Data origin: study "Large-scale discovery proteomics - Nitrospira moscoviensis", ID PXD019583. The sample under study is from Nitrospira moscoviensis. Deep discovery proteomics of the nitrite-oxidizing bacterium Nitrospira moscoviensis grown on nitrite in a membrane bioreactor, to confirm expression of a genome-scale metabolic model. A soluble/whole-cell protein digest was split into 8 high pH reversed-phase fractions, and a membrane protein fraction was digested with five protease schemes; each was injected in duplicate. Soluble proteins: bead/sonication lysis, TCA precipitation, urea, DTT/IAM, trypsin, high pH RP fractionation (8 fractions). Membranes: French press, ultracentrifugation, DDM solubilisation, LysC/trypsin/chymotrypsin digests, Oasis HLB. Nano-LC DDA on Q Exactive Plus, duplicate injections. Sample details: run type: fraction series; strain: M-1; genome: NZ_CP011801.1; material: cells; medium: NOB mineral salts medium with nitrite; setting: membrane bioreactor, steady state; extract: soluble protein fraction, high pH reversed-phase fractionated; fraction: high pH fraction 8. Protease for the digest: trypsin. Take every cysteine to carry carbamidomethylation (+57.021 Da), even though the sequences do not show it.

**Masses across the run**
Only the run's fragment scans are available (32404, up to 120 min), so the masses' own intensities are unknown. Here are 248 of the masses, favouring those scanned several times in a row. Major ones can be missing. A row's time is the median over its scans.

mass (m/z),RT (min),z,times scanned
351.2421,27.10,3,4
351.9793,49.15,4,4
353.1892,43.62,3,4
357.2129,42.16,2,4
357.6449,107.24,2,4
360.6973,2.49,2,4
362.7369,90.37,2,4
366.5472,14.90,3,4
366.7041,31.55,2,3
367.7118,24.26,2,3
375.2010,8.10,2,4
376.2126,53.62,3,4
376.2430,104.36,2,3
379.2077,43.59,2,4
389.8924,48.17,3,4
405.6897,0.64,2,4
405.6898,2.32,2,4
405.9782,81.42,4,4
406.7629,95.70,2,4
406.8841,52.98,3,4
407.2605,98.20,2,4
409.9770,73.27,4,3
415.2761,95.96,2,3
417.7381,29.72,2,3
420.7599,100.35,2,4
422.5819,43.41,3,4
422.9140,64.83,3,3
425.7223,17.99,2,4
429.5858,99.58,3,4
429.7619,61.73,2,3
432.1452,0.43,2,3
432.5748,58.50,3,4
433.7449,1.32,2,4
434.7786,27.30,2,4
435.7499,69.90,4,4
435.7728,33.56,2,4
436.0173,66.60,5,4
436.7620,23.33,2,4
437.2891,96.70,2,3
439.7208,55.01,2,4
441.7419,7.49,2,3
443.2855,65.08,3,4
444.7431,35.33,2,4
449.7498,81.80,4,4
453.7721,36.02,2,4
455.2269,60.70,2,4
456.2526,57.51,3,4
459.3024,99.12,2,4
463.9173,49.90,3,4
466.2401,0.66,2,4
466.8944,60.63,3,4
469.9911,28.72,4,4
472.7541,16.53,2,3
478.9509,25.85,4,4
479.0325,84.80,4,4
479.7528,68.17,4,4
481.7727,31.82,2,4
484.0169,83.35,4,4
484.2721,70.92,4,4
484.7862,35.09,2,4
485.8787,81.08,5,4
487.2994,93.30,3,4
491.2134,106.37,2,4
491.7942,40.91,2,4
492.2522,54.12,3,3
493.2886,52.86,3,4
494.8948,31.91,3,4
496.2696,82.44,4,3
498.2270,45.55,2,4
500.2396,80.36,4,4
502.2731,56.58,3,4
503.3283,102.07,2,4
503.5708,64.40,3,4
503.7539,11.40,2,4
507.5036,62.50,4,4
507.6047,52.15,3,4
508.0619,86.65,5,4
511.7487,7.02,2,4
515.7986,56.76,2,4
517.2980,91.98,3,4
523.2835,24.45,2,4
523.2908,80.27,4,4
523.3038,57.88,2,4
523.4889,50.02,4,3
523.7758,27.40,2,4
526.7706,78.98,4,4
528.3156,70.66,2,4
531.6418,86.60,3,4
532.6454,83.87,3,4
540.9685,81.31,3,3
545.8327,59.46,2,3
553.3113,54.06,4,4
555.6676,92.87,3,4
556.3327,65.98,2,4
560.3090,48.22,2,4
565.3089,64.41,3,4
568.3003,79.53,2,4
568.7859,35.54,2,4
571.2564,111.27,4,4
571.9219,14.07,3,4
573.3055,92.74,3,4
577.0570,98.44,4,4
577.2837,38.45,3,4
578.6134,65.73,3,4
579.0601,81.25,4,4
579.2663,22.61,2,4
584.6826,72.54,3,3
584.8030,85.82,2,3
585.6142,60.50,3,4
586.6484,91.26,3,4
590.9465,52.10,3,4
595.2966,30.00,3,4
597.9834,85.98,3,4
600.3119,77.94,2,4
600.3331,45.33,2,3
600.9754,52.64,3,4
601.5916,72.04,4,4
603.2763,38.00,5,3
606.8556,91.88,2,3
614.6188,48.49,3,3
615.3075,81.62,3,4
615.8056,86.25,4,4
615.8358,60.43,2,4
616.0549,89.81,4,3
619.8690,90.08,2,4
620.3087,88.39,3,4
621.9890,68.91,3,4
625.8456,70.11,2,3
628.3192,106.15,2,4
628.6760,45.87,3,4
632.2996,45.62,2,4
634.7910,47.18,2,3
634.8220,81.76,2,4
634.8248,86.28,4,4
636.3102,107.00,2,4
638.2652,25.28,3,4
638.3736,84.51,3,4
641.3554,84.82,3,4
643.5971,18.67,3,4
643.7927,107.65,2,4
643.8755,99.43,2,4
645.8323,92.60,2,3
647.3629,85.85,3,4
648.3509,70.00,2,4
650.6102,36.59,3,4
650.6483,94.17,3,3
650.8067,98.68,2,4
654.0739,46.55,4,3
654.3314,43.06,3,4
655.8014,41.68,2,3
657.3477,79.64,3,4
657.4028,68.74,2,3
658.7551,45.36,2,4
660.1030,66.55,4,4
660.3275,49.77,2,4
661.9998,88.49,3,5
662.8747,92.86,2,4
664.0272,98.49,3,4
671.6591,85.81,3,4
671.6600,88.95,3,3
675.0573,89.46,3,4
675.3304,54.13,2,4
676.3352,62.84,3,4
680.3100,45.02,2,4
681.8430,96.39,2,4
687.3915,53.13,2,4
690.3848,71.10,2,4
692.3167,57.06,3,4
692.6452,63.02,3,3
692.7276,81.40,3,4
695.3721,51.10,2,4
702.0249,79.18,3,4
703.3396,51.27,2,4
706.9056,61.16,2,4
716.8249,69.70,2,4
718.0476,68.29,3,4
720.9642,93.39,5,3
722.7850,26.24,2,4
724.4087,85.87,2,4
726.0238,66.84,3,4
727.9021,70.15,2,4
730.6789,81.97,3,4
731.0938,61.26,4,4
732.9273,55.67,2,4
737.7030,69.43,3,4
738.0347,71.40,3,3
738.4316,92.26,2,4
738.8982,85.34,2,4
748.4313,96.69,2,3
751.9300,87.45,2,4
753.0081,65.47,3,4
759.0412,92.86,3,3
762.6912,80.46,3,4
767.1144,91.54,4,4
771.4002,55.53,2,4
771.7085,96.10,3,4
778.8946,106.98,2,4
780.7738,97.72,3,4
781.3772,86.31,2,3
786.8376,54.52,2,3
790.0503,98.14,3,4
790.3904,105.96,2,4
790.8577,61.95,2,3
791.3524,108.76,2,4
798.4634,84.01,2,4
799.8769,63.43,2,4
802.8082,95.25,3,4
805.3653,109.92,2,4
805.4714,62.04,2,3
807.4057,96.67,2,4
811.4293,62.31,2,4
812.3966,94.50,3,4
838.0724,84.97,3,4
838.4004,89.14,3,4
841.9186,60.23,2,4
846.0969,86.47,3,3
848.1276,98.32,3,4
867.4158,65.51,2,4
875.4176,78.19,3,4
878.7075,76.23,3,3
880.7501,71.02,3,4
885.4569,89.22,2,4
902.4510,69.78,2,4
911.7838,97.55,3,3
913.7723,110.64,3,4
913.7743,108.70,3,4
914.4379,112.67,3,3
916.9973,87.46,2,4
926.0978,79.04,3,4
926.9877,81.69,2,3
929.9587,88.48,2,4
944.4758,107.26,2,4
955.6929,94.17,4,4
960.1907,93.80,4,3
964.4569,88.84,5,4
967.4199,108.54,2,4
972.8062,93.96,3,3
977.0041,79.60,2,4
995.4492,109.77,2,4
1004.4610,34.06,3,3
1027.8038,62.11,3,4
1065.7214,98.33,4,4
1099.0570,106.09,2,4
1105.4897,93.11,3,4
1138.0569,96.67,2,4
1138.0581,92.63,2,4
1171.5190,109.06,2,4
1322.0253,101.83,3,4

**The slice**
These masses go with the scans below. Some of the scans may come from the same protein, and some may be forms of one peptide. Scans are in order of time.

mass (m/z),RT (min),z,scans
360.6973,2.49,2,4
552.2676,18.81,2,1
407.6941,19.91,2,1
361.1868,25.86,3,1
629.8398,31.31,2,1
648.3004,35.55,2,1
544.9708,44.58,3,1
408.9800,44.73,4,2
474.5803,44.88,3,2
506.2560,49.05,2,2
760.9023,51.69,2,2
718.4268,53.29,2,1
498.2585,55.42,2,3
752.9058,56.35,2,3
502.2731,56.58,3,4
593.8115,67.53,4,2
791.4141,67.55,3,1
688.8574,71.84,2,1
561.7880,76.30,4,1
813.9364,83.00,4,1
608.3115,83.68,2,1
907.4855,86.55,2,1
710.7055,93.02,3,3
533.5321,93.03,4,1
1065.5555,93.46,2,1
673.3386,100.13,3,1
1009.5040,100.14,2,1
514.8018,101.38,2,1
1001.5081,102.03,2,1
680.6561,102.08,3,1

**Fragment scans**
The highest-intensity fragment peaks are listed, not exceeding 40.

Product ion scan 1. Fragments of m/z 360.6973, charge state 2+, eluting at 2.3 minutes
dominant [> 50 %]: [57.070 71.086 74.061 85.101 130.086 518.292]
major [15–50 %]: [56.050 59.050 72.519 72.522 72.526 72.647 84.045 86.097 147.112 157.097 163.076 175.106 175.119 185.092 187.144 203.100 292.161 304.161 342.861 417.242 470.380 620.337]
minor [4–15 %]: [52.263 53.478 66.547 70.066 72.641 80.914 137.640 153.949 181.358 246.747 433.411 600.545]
Suggested sequence: no peptide assigned

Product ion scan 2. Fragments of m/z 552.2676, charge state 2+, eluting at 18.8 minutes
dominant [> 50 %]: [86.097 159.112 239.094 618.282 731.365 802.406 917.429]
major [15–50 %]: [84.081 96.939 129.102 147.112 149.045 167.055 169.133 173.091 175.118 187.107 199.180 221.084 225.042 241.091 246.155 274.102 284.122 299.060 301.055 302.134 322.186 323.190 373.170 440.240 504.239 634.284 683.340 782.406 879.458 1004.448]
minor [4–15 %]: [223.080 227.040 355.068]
Suggested sequence: VSDAINEEAR
Match confidence: 99%
From: Uncharacterized protein (NITMOv2_4189, A0A0K2GI85)
Interpreted peaks:
m/z 175.118: y1
m/z 246.155: y2
m/z 504.239: y4
m/z 618.282: y5
m/z 731.365: y6
m/z 802.406: y7
m/z 917.429: y8
m/z 187.107: b2
m/z 302.134: b3
m/z 373.170: b4
m/z 284.122: b3-H2O
m/z 159.112: a2
m/z 274.102: int SDA
m/z 86.097: imm L/I

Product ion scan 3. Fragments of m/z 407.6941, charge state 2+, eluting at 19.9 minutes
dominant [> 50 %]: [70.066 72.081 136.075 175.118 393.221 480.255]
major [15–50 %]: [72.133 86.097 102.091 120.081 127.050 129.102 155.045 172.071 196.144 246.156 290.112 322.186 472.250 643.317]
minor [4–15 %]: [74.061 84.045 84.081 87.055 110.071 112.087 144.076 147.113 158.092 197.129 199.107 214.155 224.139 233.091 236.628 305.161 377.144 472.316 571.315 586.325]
Suggested sequence: GNYSAFR
Match confidence: 99%
From: Putative ABC-type transport system, ATPase component (NITMOv2_4056, A0A0K2GHL6)
Interpreted peaks:
m/z 175.118: y1
m/z 322.186: y2
m/z 393.221: y3
m/z 480.255: y4
m/z 643.317: y5
m/z 172.071: b2
m/z 158.092: y1-NH3
m/z 305.161: y2-NH3
m/z 155.045: b2-NH3
m/z 144.076: a2
m/z 87.055: imm N
m/z 112.087: imm R-NH3
m/z 120.081: imm F
m/z 136.075: imm Y

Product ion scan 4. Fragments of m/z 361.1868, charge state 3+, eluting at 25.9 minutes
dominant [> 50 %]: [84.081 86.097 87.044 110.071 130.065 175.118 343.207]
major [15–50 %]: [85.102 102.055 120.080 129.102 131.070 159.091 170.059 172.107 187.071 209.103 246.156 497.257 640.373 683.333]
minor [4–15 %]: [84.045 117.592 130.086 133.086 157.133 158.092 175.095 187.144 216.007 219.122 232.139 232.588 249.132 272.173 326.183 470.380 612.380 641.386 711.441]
Suggested sequence: VGELWHQGR
Match confidence: 95%
From: Putative Regulatory protein, MerR family (NITMOv2_0130, A0A0K2G6L3)
Interpreted peaks:
m/z 175.118: y1
m/z 232.139: y2
m/z 497.257: y4
m/z 249.132: y4++
m/z 683.333: y5
m/z 158.092: y1-NH3
m/z 129.102: a2
m/z 84.045: imm E-H2O
m/z 86.097: imm L/I
m/z 102.055: imm E
m/z 110.071: imm H
m/z 159.091: imm W

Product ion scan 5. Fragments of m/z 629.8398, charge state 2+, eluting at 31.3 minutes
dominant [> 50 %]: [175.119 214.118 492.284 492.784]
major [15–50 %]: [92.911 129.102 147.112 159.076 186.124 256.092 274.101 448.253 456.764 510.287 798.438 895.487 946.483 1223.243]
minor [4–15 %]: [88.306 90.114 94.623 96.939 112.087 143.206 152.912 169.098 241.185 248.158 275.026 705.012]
Suggested sequence: VNVAVEHYVTK
Match confidence: 99%
From: Putative Regulatory protein, MerR family (NITMOv2_0130, A0A0K2G6L3)
Interpreted peaks:
m/z 147.112: y1
m/z 248.158: y2
m/z 510.287: y4
m/z 946.483: y8
m/z 214.118: b2
m/z 129.102: y1-H2O
m/z 492.284: y4-H2O
m/z 186.124: a2

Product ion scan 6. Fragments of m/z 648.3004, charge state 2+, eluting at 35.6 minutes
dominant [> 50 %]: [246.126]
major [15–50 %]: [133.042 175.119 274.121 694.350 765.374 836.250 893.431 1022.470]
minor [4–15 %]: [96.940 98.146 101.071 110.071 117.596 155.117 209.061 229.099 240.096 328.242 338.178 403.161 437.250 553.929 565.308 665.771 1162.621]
Suggested sequence: CLEQAEQVYR
Match confidence: 90%
From: Putative Phosphoribosyltransferase (NITMOv2_3934, A0A0K2GHH7)
Interpreted peaks:
m/z 175.119: y1
m/z 338.178: y2
m/z 437.250: y3
m/z 565.308: y4
m/z 694.350: y5
m/z 274.121: b2
m/z 403.161: b3
m/z 133.042: a1
m/z 246.126: a2
m/z 101.071: imm Q

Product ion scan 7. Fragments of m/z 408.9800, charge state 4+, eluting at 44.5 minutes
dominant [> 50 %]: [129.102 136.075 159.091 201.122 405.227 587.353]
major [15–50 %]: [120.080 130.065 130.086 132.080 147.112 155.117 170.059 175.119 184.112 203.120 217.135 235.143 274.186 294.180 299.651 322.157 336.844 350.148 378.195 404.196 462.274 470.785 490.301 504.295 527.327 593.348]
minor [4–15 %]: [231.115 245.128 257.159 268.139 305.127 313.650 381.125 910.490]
Suggested sequence: WYVMIQRPLGNKK
Match confidence: 90%
From: Putative Nitrite oxidoreductase, cytochrome c containing membrane subunit (NITMOv2_3640, A0A0K2GHE3)
Interpreted peaks:
m/z 147.112: y1
m/z 470.785: y8++
m/z 527.327: y9++
m/z 350.148: b2
m/z 129.102: y1-H2O
m/z 130.086: y1-NH3
m/z 462.274: y8-NH3++
m/z 322.157: a2
m/z 136.075: imm Y
m/z 159.091: imm W

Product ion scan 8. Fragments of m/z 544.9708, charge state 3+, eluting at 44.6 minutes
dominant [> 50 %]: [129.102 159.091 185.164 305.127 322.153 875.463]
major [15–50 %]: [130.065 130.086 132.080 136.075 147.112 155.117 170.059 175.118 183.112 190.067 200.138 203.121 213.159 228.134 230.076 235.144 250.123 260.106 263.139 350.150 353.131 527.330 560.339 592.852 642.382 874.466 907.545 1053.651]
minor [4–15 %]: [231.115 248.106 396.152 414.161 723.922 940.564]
The same neutral mass as scan 7, in a different charge state and at about the same time. The peaks in common include that scan's b2, y1 and y9++.
Suggested sequence: WYVMIQRPLGNKK
Match confidence: 99%
From: Putative Nitrite oxidoreductase, cytochrome c containing membrane subunit (NITMOv2_3640, A0A0K2GHE3)
Interpreted peaks:
m/z 147.112: y1
m/z 940.564: y8
m/z 1053.651: y9
m/z 527.330: y9++
m/z 592.852: y10++
m/z 642.382: y11++
m/z 723.922: y12++
m/z 350.150: b2
m/z 129.102: y1-H2O
m/z 130.086: y1-NH3
m/z 322.153: a2
m/z 136.075: imm Y
m/z 159.091: imm W

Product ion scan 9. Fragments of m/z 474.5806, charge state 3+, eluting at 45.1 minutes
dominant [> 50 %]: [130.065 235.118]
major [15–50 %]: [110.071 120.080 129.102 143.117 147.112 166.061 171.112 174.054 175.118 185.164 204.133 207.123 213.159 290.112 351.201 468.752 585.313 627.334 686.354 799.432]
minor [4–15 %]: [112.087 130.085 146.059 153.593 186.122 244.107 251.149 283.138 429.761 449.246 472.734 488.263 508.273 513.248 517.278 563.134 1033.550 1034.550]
Suggested sequence: no confident match

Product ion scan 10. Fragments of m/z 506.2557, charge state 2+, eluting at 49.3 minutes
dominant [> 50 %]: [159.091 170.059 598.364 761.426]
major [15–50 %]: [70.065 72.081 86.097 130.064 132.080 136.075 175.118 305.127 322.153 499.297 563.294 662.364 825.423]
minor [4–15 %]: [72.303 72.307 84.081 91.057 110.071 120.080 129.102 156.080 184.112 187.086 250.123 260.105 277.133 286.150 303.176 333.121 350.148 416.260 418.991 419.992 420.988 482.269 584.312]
Suggested sequence: WYVM[Oxidation]IQR
Match confidence: 99%
From: Putative Nitrite oxidoreductase, cytochrome c containing membrane subunit (NITMOv2_3640, A0A0K2GHE3)
Interpreted peaks:
m/z 175.118: y1
m/z 303.176: y2
m/z 416.260: y3
m/z 563.294: y4
m/z 662.364: y5
m/z 825.423: y6
m/z 350.148: b2
m/z 286.150: y2-NH3
m/z 499.297: y4-CH4SO
m/z 598.364: y5-CH4SO
m/z 761.426: y6-CH4SO
m/z 322.153: a2
m/z 72.081: imm V
m/z 86.097: imm L/I
m/z 136.075: imm Y
m/z 159.091: imm W

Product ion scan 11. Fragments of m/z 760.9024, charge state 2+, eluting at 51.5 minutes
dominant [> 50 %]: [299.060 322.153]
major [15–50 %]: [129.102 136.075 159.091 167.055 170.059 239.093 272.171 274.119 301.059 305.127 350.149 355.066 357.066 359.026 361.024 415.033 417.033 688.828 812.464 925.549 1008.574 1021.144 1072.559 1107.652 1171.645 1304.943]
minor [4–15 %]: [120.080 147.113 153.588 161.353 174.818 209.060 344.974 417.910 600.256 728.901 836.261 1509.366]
Against scan 10, this peptide measures about 509.29 Da heavier. The peaks in common include that scan's b2. Shifted by that mass: scan 10's y2 to 812.464 (y7 here), y3 to 925.549 (y8 here), y5 to 1171.645 (y10 here).
Suggested sequence: WYVM[Oxidation]IQRPLGNK
Match confidence: 90%
From: Putative Nitrite oxidoreductase, cytochrome c containing membrane subunit (NITMOv2_3640, A0A0K2GHE3)
Interpreted peaks:
m/z 147.113: y1
m/z 812.464: y7
m/z 925.549: y8
m/z 1171.645: y10
m/z 350.149: b2
m/z 129.102: y1-H2O
m/z 1107.652: y10-CH4SO
m/z 322.153: a2
m/z 728.901: p-CH4SO++
m/z 136.075: imm Y
m/z 159.091: imm W

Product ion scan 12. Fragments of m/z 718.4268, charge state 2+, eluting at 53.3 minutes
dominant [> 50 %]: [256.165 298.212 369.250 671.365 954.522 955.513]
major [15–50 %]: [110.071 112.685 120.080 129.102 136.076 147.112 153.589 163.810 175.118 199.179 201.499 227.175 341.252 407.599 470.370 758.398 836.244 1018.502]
Suggested sequence: IIAAIPVSPPSTAAK
Match confidence: 99%
From: Putative Phosphoribosyltransferase (NITMOv2_3934, A0A0K2GHH7)
Interpreted peaks:
m/z 147.112: y1
m/z 671.365: y7
m/z 758.398: y8
m/z 954.522: y10
m/z 227.175: b2
m/z 298.212: b3
m/z 369.250: b4
m/z 129.102: y1-H2O
m/z 199.179: a2
m/z 341.252: a4
m/z 256.165: int IAA

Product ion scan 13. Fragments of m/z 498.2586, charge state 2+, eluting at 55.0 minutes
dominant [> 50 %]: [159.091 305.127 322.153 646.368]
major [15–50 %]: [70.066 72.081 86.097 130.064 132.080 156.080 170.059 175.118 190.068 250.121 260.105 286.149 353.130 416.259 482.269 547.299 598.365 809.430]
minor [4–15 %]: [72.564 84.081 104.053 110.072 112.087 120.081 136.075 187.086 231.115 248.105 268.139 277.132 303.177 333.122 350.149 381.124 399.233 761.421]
Relative to scan 10, this peptide measures about 15.99 Da lighter. The peaks in common include that scan's b2, y1, y2 and y3. Shifted by that mass: that scan's y4 to 547.299, y5 to 646.368, y6 to 809.430.
Suggested sequence: WYVMIQR
Match confidence: 99%
From: Putative Nitrite oxidoreductase, cytochrome c containing membrane subunit (NITMOv2_3640, A0A0K2GHE3)
Interpreted peaks:
m/z 175.118: y1
m/z 303.177: y2
m/z 416.259: y3
m/z 547.299: y4
m/z 646.368: y5
m/z 809.430: y6
m/z 350.149: b2
m/z 286.149: y2-NH3
m/z 399.233: y3-NH3
m/z 322.153: a2
m/z 231.115: int VM
m/z 72.081: imm V
m/z 86.097: imm L/I
m/z 104.053: imm M
m/z 112.087: imm R-NH3
m/z 136.075: imm Y
m/z 159.091: imm W

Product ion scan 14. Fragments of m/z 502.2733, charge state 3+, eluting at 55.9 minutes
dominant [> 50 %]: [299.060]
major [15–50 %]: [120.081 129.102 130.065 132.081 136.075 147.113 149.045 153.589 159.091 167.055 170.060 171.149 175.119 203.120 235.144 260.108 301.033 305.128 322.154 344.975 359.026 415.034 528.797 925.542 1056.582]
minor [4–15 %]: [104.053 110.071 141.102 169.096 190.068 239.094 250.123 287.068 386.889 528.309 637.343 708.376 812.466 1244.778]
Compared with scan 11, the neutral mass is about 15.99 Da lighter. Recurring here: scan 11's y1, y7 and y8.
Suggested sequence: WYVMIQRPLGNK
Match confidence: 90%
From: Putative Nitrite oxidoreductase, cytochrome c containing membrane subunit (NITMOv2_3640, A0A0K2GHE3)
Interpreted peaks:
m/z 147.113: y1
m/z 528.309: y5
m/z 812.466: y7
m/z 925.542: y8
m/z 1056.582: y9
m/z 528.797: y9++
m/z 129.102: y1-H2O
m/z 322.154: a2
m/z 104.053: imm M
m/z 136.075: imm Y
m/z 159.091: imm W

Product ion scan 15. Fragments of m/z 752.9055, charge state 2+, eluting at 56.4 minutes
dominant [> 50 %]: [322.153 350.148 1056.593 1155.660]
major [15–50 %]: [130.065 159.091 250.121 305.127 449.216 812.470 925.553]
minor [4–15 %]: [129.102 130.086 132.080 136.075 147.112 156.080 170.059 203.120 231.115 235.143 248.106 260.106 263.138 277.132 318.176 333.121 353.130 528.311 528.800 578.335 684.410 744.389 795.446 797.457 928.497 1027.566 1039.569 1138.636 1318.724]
Same neutral mass as scan 14, in a different charge state and at about the same time. The peaks in common include that scan's y1, y5, y7, y8, y9 and y9++.
Suggested sequence: WYVMIQRPLGNK
Match confidence: 99%
From: Putative Nitrite oxidoreductase, cytochrome c containing membrane subunit (NITMOv2_3640, A0A0K2GHE3)
Interpreted peaks:
m/z 147.112: y1
m/z 318.176: y3
m/z 528.311: y5
m/z 684.410: y6
m/z 812.470: y7
m/z 925.553: y8
m/z 1056.593: y9
m/z 528.800: y9++
m/z 1155.660: y10
m/z 578.335: y10++
m/z 1318.724: y11
m/z 350.148: b2
m/z 449.216: b3
m/z 129.102: y1-H2O
m/z 130.086: y1-NH3
m/z 795.446: y7-NH3
m/z 1039.569: y9-NH3
m/z 1138.636: y10-NH3
m/z 322.153: a2
m/z 744.389: p-NH3++
m/z 203.120: int VM-CO
m/z 231.115: int VM
m/z 235.143: int YV-CO
m/z 263.138: int YV
m/z 136.075: imm Y
m/z 159.091: imm W

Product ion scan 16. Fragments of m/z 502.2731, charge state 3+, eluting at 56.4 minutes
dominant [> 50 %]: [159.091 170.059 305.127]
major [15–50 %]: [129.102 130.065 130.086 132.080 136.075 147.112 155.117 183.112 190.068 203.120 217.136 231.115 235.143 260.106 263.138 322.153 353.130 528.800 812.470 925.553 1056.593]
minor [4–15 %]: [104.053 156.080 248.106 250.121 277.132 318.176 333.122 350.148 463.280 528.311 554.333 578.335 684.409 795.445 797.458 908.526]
The same precursor as scan 14 and at about the same time. Shared peaks include scan 14's y1, y5, y7, y8, y9 and y9++.
Suggested sequence: WYVMIQRPLGNK
Match confidence: 99%
From: Putative Nitrite oxidoreductase, cytochrome c containing membrane subunit (NITMOv2_3640, A0A0K2GHE3)
Interpreted peaks:
m/z 147.112: y1
m/z 318.176: y3
m/z 528.311: y5
m/z 684.409: y6
m/z 812.470: y7
m/z 925.553: y8
m/z 463.280: y8++
m/z 1056.593: y9
m/z 528.800: y9++
m/z 578.335: y10++
m/z 350.148: b2
m/z 129.102: y1-H2O
m/z 130.086: y1-NH3
m/z 795.445: y7-NH3
m/z 908.526: y8-NH3
m/z 322.153: a2
m/z 203.120: int VM-CO
m/z 231.115: int VM
m/z 235.143: int YV-CO
m/z 263.138: int YV
m/z 104.053: imm M
m/z 136.075: imm Y
m/z 159.091: imm W

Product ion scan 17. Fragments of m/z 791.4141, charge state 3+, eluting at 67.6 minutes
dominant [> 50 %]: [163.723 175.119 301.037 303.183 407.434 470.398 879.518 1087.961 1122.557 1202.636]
Suggested sequence: KAESGEEVAGVLGHELNHVLQR
Match confidence: 60%
From: Putative Peptidase, family M48 (NITMOv2_4560, A0A0K2GJA6), if the peptide is right
Interpreted peaks:
m/z 175.119: y1
m/z 303.183: y2
m/z 879.518: y7
m/z 1202.636: y10
m/z 1122.557: y21++

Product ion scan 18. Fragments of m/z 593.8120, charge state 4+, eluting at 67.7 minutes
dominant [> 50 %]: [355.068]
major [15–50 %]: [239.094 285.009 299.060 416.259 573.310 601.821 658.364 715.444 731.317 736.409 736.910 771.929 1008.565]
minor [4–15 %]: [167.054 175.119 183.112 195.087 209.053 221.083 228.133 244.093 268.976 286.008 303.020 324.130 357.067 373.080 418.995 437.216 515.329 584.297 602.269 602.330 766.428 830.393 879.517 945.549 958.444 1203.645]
Suggested sequence: KAESGEEVAGVLGHELNHVLQR
Match confidence: 99%
From: Putative Peptidase, family M48 (NITMOv2_4560, A0A0K2GJA6)
Interpreted peaks:
m/z 175.119: y1
m/z 416.259: y3
m/z 515.329: y4
m/z 766.428: y6
m/z 879.517: y7
m/z 1008.565: y8
m/z 573.310: y9++
m/z 601.821: y10++
m/z 658.364: y11++
m/z 736.409: y13++
m/z 771.929: y14++
m/z 602.269: b6
m/z 731.317: b7
m/z 830.393: b8
m/z 958.444: b10
m/z 183.112: b2-NH3
m/z 195.087: int GH
m/z 228.133: int LN
m/z 324.130: int GHE
m/z 437.216: int LGHE
m/z 736.910: y13++ M+1

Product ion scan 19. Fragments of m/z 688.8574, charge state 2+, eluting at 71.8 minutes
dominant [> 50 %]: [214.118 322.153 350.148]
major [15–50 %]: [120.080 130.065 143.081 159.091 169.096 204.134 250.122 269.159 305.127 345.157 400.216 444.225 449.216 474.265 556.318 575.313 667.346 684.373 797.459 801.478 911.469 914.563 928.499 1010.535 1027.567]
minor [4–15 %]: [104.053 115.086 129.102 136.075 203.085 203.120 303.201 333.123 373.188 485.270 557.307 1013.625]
Compared with scan 15, the neutral mass is about 128.10 Da lighter. The peaks in common include that scan's b2 and b3. Shifted by that mass: that scan's y5 to 400.216 (y4 here), y6 to 556.318 (y5 here), y7 to 684.373 (y6 here), y8 to 797.459 (y7 here), y9 to 928.499 (y8 here).
Suggested sequence: WYVMIQRPLGN
Match confidence: 99%
From: Putative Nitrite oxidoreductase, cytochrome c containing membrane subunit (NITMOv2_3640, A0A0K2GHE3)
Interpreted peaks:
m/z 400.216: y4
m/z 556.318: y5
m/z 684.373: y6
m/z 797.459: y7
m/z 928.499: y8
m/z 1027.567: y9
m/z 350.148: b2
m/z 449.216: b3
m/z 667.346: y6-NH3
m/z 911.469: y8-NH3
m/z 1010.535: y9-NH3
m/z 322.153: a2
m/z 373.188: int MIQ
m/z 104.053: imm M
m/z 136.075: imm Y
m/z 159.091: imm W

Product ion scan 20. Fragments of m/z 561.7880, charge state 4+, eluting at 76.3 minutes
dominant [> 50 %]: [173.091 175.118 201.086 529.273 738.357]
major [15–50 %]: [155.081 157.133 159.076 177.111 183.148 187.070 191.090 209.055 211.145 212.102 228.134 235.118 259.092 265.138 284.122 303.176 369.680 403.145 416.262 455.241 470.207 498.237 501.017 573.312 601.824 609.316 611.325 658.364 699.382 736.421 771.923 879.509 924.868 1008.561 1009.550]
Compared with scan 18, this peptide measures about 128.10 Da lighter. Shared peaks include scan 18's y3, y7, y8, y9++, y10++, y11++, y13++ and y14++.
Suggested sequence: AESGEEVAGVLGHELNHVLQR
Match confidence: 99%
From: Putative Peptidase, family M48 (NITMOv2_4560, A0A0K2GJA6)
Interpreted peaks:
m/z 175.118: y1
m/z 303.176: y2
m/z 416.262: y3
m/z 879.509: y7
m/z 1008.561: y8
m/z 573.312: y9++
m/z 601.824: y10++
m/z 658.364: y11++
m/z 736.421: y13++
m/z 771.923: y14++
m/z 201.086: b2
m/z 699.382: y12-NH3++
m/z 173.091: a2
m/z 159.076: int GE-CO
m/z 187.070: int GE
m/z 228.134: int LN
m/z 259.092: int EE
m/z 403.145: int ESGE

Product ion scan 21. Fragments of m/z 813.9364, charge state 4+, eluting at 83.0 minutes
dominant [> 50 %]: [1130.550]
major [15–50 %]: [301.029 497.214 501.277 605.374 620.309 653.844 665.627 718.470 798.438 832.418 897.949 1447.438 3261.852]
Suggested sequence: VALAHLLLSNPDVLMLDEPTNHLDKPTQR with an M+2 precursor
Match confidence: 60%
From: Putative ABC-type transport system, ATPase component (NITMOv2_4056, A0A0K2GHL6), if the peptide is right
Interpreted peaks:
m/z 501.277: y4
m/z 653.844: y11++
m/z 832.418: y14++
m/z 897.949: y15++
m/z 605.374: b6
m/z 718.470: b7

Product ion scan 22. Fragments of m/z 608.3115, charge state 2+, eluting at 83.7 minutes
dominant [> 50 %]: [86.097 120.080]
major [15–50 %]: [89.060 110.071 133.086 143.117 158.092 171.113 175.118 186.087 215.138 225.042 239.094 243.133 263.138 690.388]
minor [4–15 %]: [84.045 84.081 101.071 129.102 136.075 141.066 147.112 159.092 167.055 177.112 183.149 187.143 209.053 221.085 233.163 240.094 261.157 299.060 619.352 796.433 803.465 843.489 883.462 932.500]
Suggested sequence: NAFSYLMTLR
Match confidence: 90%
From: VTT domain-containing protein (NITMOv2_1010, A0A0K2GA40)
Interpreted peaks:
m/z 175.118: y1
m/z 796.433: y6
m/z 883.462: y7
m/z 186.087: b2
m/z 158.092: a2
m/z 86.097: imm L/I
m/z 120.080: imm F
m/z 136.075: imm Y

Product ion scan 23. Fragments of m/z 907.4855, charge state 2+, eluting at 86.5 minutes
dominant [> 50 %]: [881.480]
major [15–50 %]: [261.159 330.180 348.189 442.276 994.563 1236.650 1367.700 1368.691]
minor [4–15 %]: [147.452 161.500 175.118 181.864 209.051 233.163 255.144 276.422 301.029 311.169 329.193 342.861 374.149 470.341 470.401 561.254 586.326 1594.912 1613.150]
Suggested sequence: LFSVMNQLPVNELGPR
Match confidence: 99%
From: Putative Regulatory protein, MerR family (NITMOv2_0130, A0A0K2G6L3)
Interpreted peaks:
m/z 175.118: y1
m/z 329.193: y3
m/z 442.276: y4
m/z 881.480: y8
m/z 994.563: y9
m/z 1236.650: y11
m/z 1367.700: y12
m/z 261.159: b2
m/z 348.189: b3
m/z 255.144: y2-NH3
m/z 330.180: b3-H2O
m/z 233.163: a2
m/z 311.169: int PVN
m/z 374.149: int MNQ

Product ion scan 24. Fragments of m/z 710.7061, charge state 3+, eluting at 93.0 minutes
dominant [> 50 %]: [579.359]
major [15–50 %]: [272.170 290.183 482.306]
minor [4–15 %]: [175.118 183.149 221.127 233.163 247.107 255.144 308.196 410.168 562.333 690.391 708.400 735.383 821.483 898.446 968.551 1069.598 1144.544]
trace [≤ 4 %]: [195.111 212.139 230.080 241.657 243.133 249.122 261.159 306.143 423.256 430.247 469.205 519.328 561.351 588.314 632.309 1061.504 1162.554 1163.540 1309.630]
Suggested sequence: KMAVSAFYYTFLEPPIPR
Match confidence: 99%
From: Putative Nitrite oxidoreductase, cytochrome c containing membrane subunit (NITMOv2_3640, A0A0K2GHE3)
Interpreted peaks:
m/z 175.118: y1
m/z 272.170: y2
m/z 482.306: y4
m/z 241.657: y4++
m/z 579.359: y5
m/z 290.183: y5++
m/z 708.400: y6
m/z 821.483: y7
m/z 968.551: y8
m/z 1069.598: y9
m/z 430.247: b4
m/z 588.314: b6
m/z 735.383: b7
m/z 898.446: b8
m/z 1061.504: b9
m/z 1162.554: b10
m/z 1309.630: b11
m/z 255.144: y2-NH3
m/z 562.333: y5-NH3
m/z 690.391: y6-H2O
m/z 1144.544: b10-H2O
m/z 195.111: int PP
m/z 221.127: int TF-CO
m/z 233.163: int FL-CO
m/z 243.133: int LE
m/z 249.122: int TF
m/z 261.159: int FL
m/z 306.143: int SAF
m/z 308.196: int PPI
m/z 469.205: int SAFY

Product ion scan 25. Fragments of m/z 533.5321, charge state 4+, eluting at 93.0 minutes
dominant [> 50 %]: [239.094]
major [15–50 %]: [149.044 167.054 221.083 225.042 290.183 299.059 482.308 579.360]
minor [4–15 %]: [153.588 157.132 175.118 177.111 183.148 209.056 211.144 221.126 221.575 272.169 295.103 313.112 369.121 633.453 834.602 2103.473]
Suggested sequence: KMAVSAFYYTFLEPPIPR with an M+1 precursor
Match confidence: 60%
From: Putative Nitrite oxidoreductase, cytochrome c containing membrane subunit (NITMOv2_3640, A0A0K2GHE3), if the peptide is right
Interpreted peaks:
m/z 175.118: y1
m/z 272.169: y2
m/z 482.308: y4
m/z 579.360: y5
m/z 290.183: y5++

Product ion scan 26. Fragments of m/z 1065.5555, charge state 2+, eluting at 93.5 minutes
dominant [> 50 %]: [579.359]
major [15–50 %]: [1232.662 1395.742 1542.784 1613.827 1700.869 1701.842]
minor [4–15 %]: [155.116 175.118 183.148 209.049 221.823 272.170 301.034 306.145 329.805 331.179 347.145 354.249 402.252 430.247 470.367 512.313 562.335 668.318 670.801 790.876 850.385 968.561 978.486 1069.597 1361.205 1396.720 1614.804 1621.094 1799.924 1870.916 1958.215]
Same neutral mass as scan 24, in a different charge state and at about the same time. The peaks in common include scan 24's b4, y1, y2, y5, y8 and y9.
Suggested sequence: KMAVSAFYYTFLEPPIPR
Match confidence: 99%
From: Putative Nitrite oxidoreductase, cytochrome c containing membrane subunit (NITMOv2_3640, A0A0K2GHE3)
Interpreted peaks:
m/z 175.118: y1
m/z 272.170: y2
m/z 579.359: y5
m/z 968.561: y8
m/z 1069.597: y9
m/z 1232.662: y10
m/z 1395.742: y11
m/z 1542.784: y12
m/z 1613.827: y13
m/z 1700.869: y14
m/z 1799.924: y15
m/z 331.179: b3
m/z 430.247: b4
m/z 978.486: b17++
m/z 562.335: y5-NH3
m/z 402.252: a4
m/z 306.145: int SAF

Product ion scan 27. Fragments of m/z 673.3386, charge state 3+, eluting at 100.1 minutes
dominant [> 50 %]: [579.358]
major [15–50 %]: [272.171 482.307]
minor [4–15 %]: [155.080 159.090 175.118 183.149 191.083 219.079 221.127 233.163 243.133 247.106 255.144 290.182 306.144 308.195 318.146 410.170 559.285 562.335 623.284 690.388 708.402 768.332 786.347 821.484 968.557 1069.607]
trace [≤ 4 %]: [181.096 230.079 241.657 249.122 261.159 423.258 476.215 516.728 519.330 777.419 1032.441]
Against scan 26, the neutral mass is about 112.10 Da lighter. Recurring here: that scan's y1, y2, y5, y8 and y9. Moved by the same mass: scan 26's b3 to 219.079 (b2 here), b4 to 318.146 (b3 here).
Suggested sequence: M[Oxidation]AVSAFYYTFLEPPIPR
Match confidence: 99%
From: Putative Nitrite oxidoreductase, cytochrome c containing membrane subunit (NITMOv2_3640, A0A0K2GHE3)
Interpreted peaks:
m/z 175.118: y1
m/z 272.171: y2
m/z 482.307: y4
m/z 241.657: y4++
m/z 579.358: y5
m/z 290.182: y5++
m/z 708.402: y6
m/z 821.484: y7
m/z 968.557: y8
m/z 1069.607: y9
m/z 219.079: b2
m/z 318.146: b3
m/z 476.215: b5
m/z 623.284: b6
m/z 786.347: b7
m/z 255.144: y2-NH3
m/z 562.335: y5-NH3
m/z 690.388: y6-H2O
m/z 155.080: b2-CH4SO
m/z 559.285: b6-CH4SO
m/z 768.332: b7-H2O
m/z 1032.441: b9-H2O
m/z 191.083: a2
m/z 221.127: int TF-CO
m/z 233.163: int FL-CO
m/z 243.133: int LE
m/z 249.122: int TF
m/z 261.159: int FL
m/z 306.144: int SAF
m/z 308.195: int PPI

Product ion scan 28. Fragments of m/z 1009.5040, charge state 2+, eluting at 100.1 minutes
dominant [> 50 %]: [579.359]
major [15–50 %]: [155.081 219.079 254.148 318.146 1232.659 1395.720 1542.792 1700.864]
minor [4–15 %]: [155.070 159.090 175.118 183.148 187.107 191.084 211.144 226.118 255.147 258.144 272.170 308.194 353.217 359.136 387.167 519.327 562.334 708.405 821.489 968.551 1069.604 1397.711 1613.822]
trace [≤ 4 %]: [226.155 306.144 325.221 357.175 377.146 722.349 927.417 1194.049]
The same neutral mass as scan 27, in a different charge state and at about the same time. Shared peaks include that scan's b3, y1, y2, y5, y6, y7, y8 and y9.
Suggested sequence: M[Oxidation]AVSAFYYTFLEPPIPR
Match confidence: 99%
From: Putative Nitrite oxidoreductase, cytochrome c containing membrane subunit (NITMOv2_3640, A0A0K2GHE3)
Interpreted peaks:
m/z 175.118: y1
m/z 272.170: y2
m/z 579.359: y5
m/z 708.405: y6
m/z 821.489: y7
m/z 968.551: y8
m/z 1069.604: y9
m/z 1232.659: y10
m/z 1395.720: y11
m/z 1542.792: y12
m/z 1613.822: y13
m/z 1700.864: y14
m/z 219.079: b2
m/z 318.146: b3
m/z 255.147: y2-NH3
m/z 562.334: y5-NH3
m/z 155.081: b2-CH4SO
m/z 254.148: b3-CH4SO
m/z 387.167: b4-H2O
m/z 722.349: b7-CH4SO
m/z 191.084: a2
m/z 183.148: int PI-CO
m/z 187.107: int VS
m/z 211.144: int PI
m/z 258.144: int AVS
m/z 306.144: int SAF
m/z 308.194: int PPI

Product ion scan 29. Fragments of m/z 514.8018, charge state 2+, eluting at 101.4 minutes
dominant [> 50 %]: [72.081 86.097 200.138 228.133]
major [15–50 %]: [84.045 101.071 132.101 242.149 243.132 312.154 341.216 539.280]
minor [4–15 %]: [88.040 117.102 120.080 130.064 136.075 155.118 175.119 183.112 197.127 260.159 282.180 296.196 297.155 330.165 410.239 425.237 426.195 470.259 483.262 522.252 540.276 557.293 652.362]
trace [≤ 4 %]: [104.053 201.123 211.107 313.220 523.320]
Suggested sequence: NLIESIVQL
Match confidence: 99%
From: Uncharacterized protein (NITMOv2_4189, A0A0K2GI85)
Interpreted peaks:
m/z 132.101: y1
m/z 260.159: y2
m/z 228.133: b2
m/z 341.216: b3
m/z 470.259: b4
m/z 557.293: b5
m/z 242.149: y2-H2O
m/z 243.132: y2-NH3
m/z 211.107: b2-NH3
m/z 539.280: b5-H2O
m/z 652.362: b6-H2O
m/z 200.138: a2
m/z 313.220: a3
m/z 183.112: int SI-H2O
m/z 201.123: int SI
m/z 312.154: int IES-H2O
m/z 330.165: int IES
m/z 72.081: imm V
m/z 84.045: imm E-H2O
m/z 86.097: imm L/I
m/z 101.071: imm Q

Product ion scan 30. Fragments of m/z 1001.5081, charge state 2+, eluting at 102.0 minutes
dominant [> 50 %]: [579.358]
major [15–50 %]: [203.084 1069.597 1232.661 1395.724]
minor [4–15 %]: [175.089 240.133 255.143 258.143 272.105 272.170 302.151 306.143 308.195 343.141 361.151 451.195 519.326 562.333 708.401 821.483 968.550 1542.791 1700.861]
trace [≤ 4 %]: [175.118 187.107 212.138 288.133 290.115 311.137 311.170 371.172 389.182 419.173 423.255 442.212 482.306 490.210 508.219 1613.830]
Relative to scan 28, the neutral mass is about 15.99 Da lighter. The peaks in common include that scan's y7, y8, y9, y10, y11, y12, y13 and y14. Shifted by that mass: that scan's b2 to 203.084, b3 to 302.151.
Suggested sequence: MAVSAFYYTFLEPPIPR
Match confidence: 99%
From: Putative Nitrite oxidoreductase, cytochrome c containing membrane subunit (NITMOv2_3640, A0A0K2GHE3)
Interpreted peaks:
m/z 175.118: y1
m/z 272.170: y2
m/z 482.306: y4
m/z 579.358: y5
m/z 708.401: y6
m/z 821.483: y7
m/z 968.550: y8
m/z 1069.597: y9
m/z 1232.661: y10
m/z 1395.724: y11
m/z 1542.791: y12
m/z 1613.830: y13
m/z 1700.861: y14
m/z 203.084: b2
m/z 302.151: b3
m/z 389.182: b4
m/z 255.143: y2-NH3
m/z 562.333: y5-NH3
m/z 371.172: b4-H2O
m/z 442.212: b5-H2O
m/z 175.089: a2
m/z 187.107: int VS
m/z 240.133: int AVS-H2O
m/z 258.143: int AVS
m/z 288.133: int SAF-H2O
m/z 306.143: int SAF
m/z 308.195: int PPI
m/z 311.137: int FY

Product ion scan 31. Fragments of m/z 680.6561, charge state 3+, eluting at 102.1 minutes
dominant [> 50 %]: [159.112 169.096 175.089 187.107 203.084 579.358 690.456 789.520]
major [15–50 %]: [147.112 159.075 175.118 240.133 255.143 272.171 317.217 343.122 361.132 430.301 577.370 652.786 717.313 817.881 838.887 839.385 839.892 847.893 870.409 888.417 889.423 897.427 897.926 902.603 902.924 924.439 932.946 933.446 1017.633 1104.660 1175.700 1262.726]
Suggested sequence: MAVSAFYYTFLEPPIPR with a calcium ion in place of two protons (+37.947 Da) (unlocalised)
Match confidence: 40%
From: Putative Nitrite oxidoreductase, cytochrome c containing membrane subunit (NITMOv2_3640, A0A0K2GHE3), if the peptide is right
Interpreted peaks:
m/z 175.118: y1
m/z 272.171: y2
m/z 579.358: y5
m/z 203.084: b2
m/z 255.143: y2-NH3
m/z 817.881: y13-NH3++
m/z 175.089: a2

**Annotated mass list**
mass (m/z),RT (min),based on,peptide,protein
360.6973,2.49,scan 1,unassigned,-
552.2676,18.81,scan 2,VSDAINEEAR,Uncharacterized protein (A0A0K2GI85)
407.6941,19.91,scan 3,GNYSAFR,"Putative ABC-type transport system, ATPase component (A0A0K2GHL6)"
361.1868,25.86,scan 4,VGELWHQGR,"Putative Regulatory protein, MerR family (A0A0K2G6L3)"
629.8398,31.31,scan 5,VNVAVEHYVTK,"Putative Regulatory protein, MerR family (A0A0K2G6L3)"
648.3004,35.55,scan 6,CLEQAEQVYR,Putative Phosphoribosyltransferase (A0A0K2GHH7)
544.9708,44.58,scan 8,WYVMIQRPLGNKK,"Putative Nitrite oxidoreductase, cytochrome c containing membrane subunit (A0A0K2GHE3)"
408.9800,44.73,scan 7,WYVMIQRPLGNKK,"Putative Nitrite oxidoreductase, cytochrome c containing membrane subunit (A0A0K2GHE3)"
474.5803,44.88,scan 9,unassigned,-
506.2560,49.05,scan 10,WYVM[Oxidation]IQR,"Putative Nitrite oxidoreductase, cytochrome c containing membrane subunit (A0A0K2GHE3)"
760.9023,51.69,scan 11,WYVM[Oxidation]IQRPLGNK,"Putative Nitrite oxidoreductase, cytochrome c containing membrane subunit (A0A0K2GHE3)"
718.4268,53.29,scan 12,IIAAIPVSPPSTAAK,Putative Phosphoribosyltransferase (A0A0K2GHH7)
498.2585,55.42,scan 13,WYVMIQR,"Putative Nitrite oxidoreductase, cytochrome c containing membrane subunit (A0A0K2GHE3)"
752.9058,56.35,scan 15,WYVMIQRPLGNK,"Putative Nitrite oxidoreductase, cytochrome c containing membrane subunit (A0A0K2GHE3)"
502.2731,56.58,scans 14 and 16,WYVMIQRPLGNK,"Putative Nitrite oxidoreductase, cytochrome c containing membrane subunit (A0A0K2GHE3)"
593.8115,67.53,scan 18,KAESGEEVAGVLGHELNHVLQR,"Putative Peptidase, family M48 (A0A0K2GJA6)"
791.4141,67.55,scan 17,KAESGEEVAGVLGHELNHVLQR (uncertain),"Putative Peptidase, family M48 (A0A0K2GJA6), if the peptide is right"
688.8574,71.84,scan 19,WYVMIQRPLGN,"Putative Nitrite oxidoreductase, cytochrome c containing membrane subunit (A0A0K2GHE3)"
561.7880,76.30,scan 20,AESGEEVAGVLGHELNHVLQR,"Putative Peptidase, family M48 (A0A0K2GJA6)"
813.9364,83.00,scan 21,VALAHLLLSNPDVLMLDEPTNHLDKPTQR with an M+2 precursor (uncertain),"Putative ABC-type transport system, ATPase component (A0A0K2GHL6), if the peptide is right"
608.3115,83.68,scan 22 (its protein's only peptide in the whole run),NAFSYLMTLR,VTT domain-containing protein (A0A0K2GA40) (rests on one peptide)
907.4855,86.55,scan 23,LFSVMNQLPVNELGPR,"Putative Regulatory protein, MerR family (A0A0K2G6L3)"
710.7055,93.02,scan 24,KMAVSAFYYTFLEPPIPR,"Putative Nitrite oxidoreductase, cytochrome c containing membrane subunit (A0A0K2GHE3)"
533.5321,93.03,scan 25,KMAVSAFYYTFLEPPIPR with an M+1 precursor (uncertain),"Putative Nitrite oxidoreductase, cytochrome c containing membrane subunit (A0A0K2GHE3), if the peptide is right"
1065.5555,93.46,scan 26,KMAVSAFYYTFLEPPIPR,"Putative Nitrite oxidoreductase, cytochrome c containing membrane subunit (A0A0K2GHE3)"
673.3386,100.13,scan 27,M[Oxidation]AVSAFYYTFLEPPIPR,"Putative Nitrite oxidoreductase, cytochrome c containing membrane subunit (A0A0K2GHE3)"
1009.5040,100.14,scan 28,M[Oxidation]AVSAFYYTFLEPPIPR,"Putative Nitrite oxidoreductase, cytochrome c containing membrane subunit (A0A0K2GHE3)"
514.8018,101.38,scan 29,NLIESIVQL,Uncharacterized protein (A0A0K2GI85)
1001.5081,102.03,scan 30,MAVSAFYYTFLEPPIPR,"Putative Nitrite oxidoreductase, cytochrome c containing membrane subunit (A0A0K2GHE3)"
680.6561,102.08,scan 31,"MAVSAFYYTFLEPPIPR and a calcium ion in place of two protons (+37.947 Da), position not fixed by the fragments (only a guess)","Putative Nitrite oxidoreductase, cytochrome c containing membrane subunit (A0A0K2GHE3), if the peptide is right"

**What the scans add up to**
- Scans 2 and 29: 2 peptides of Uncharacterized protein (NITMOv2_4189, A0A0K2GI85). These scans cover residues 32-41 and 65-73 of its 73 residues.
- Scans 4, 5 and 23: 3 peptides of Putative Regulatory protein, MerR family (NITMOv2_0130, A0A0K2G6L3). These scans cover residues 139-158 and 164-179 of its 306 residues.
- Scans 6 and 12: 2 peptides of Putative Phosphoribosyltransferase (NITMOv2_3934, A0A0K2GHH7). These scans cover residues 153-167 and 205-214 of its 221 residues.
- Scans 7, 8, 10, 11, 13, 14, 15, 16, 19, 24, 26, 27, 28 and 30: 6 peptides of Putative Nitrite oxidoreductase, cytochrome c containing membrane subunit (NITMOv2_3640, A0A0K2GHE3). These scans cover residues 496-508 and 541-558 of its 591 residues. Scans 25 and 31 may belong here too.
- Scans 18 and 20: 2 peptides of Putative Peptidase, family M48 (NITMOv2_4560, A0A0K2GJA6). These scans cover residues 223-244 of its 377 residues. Scan 17 may belong here too.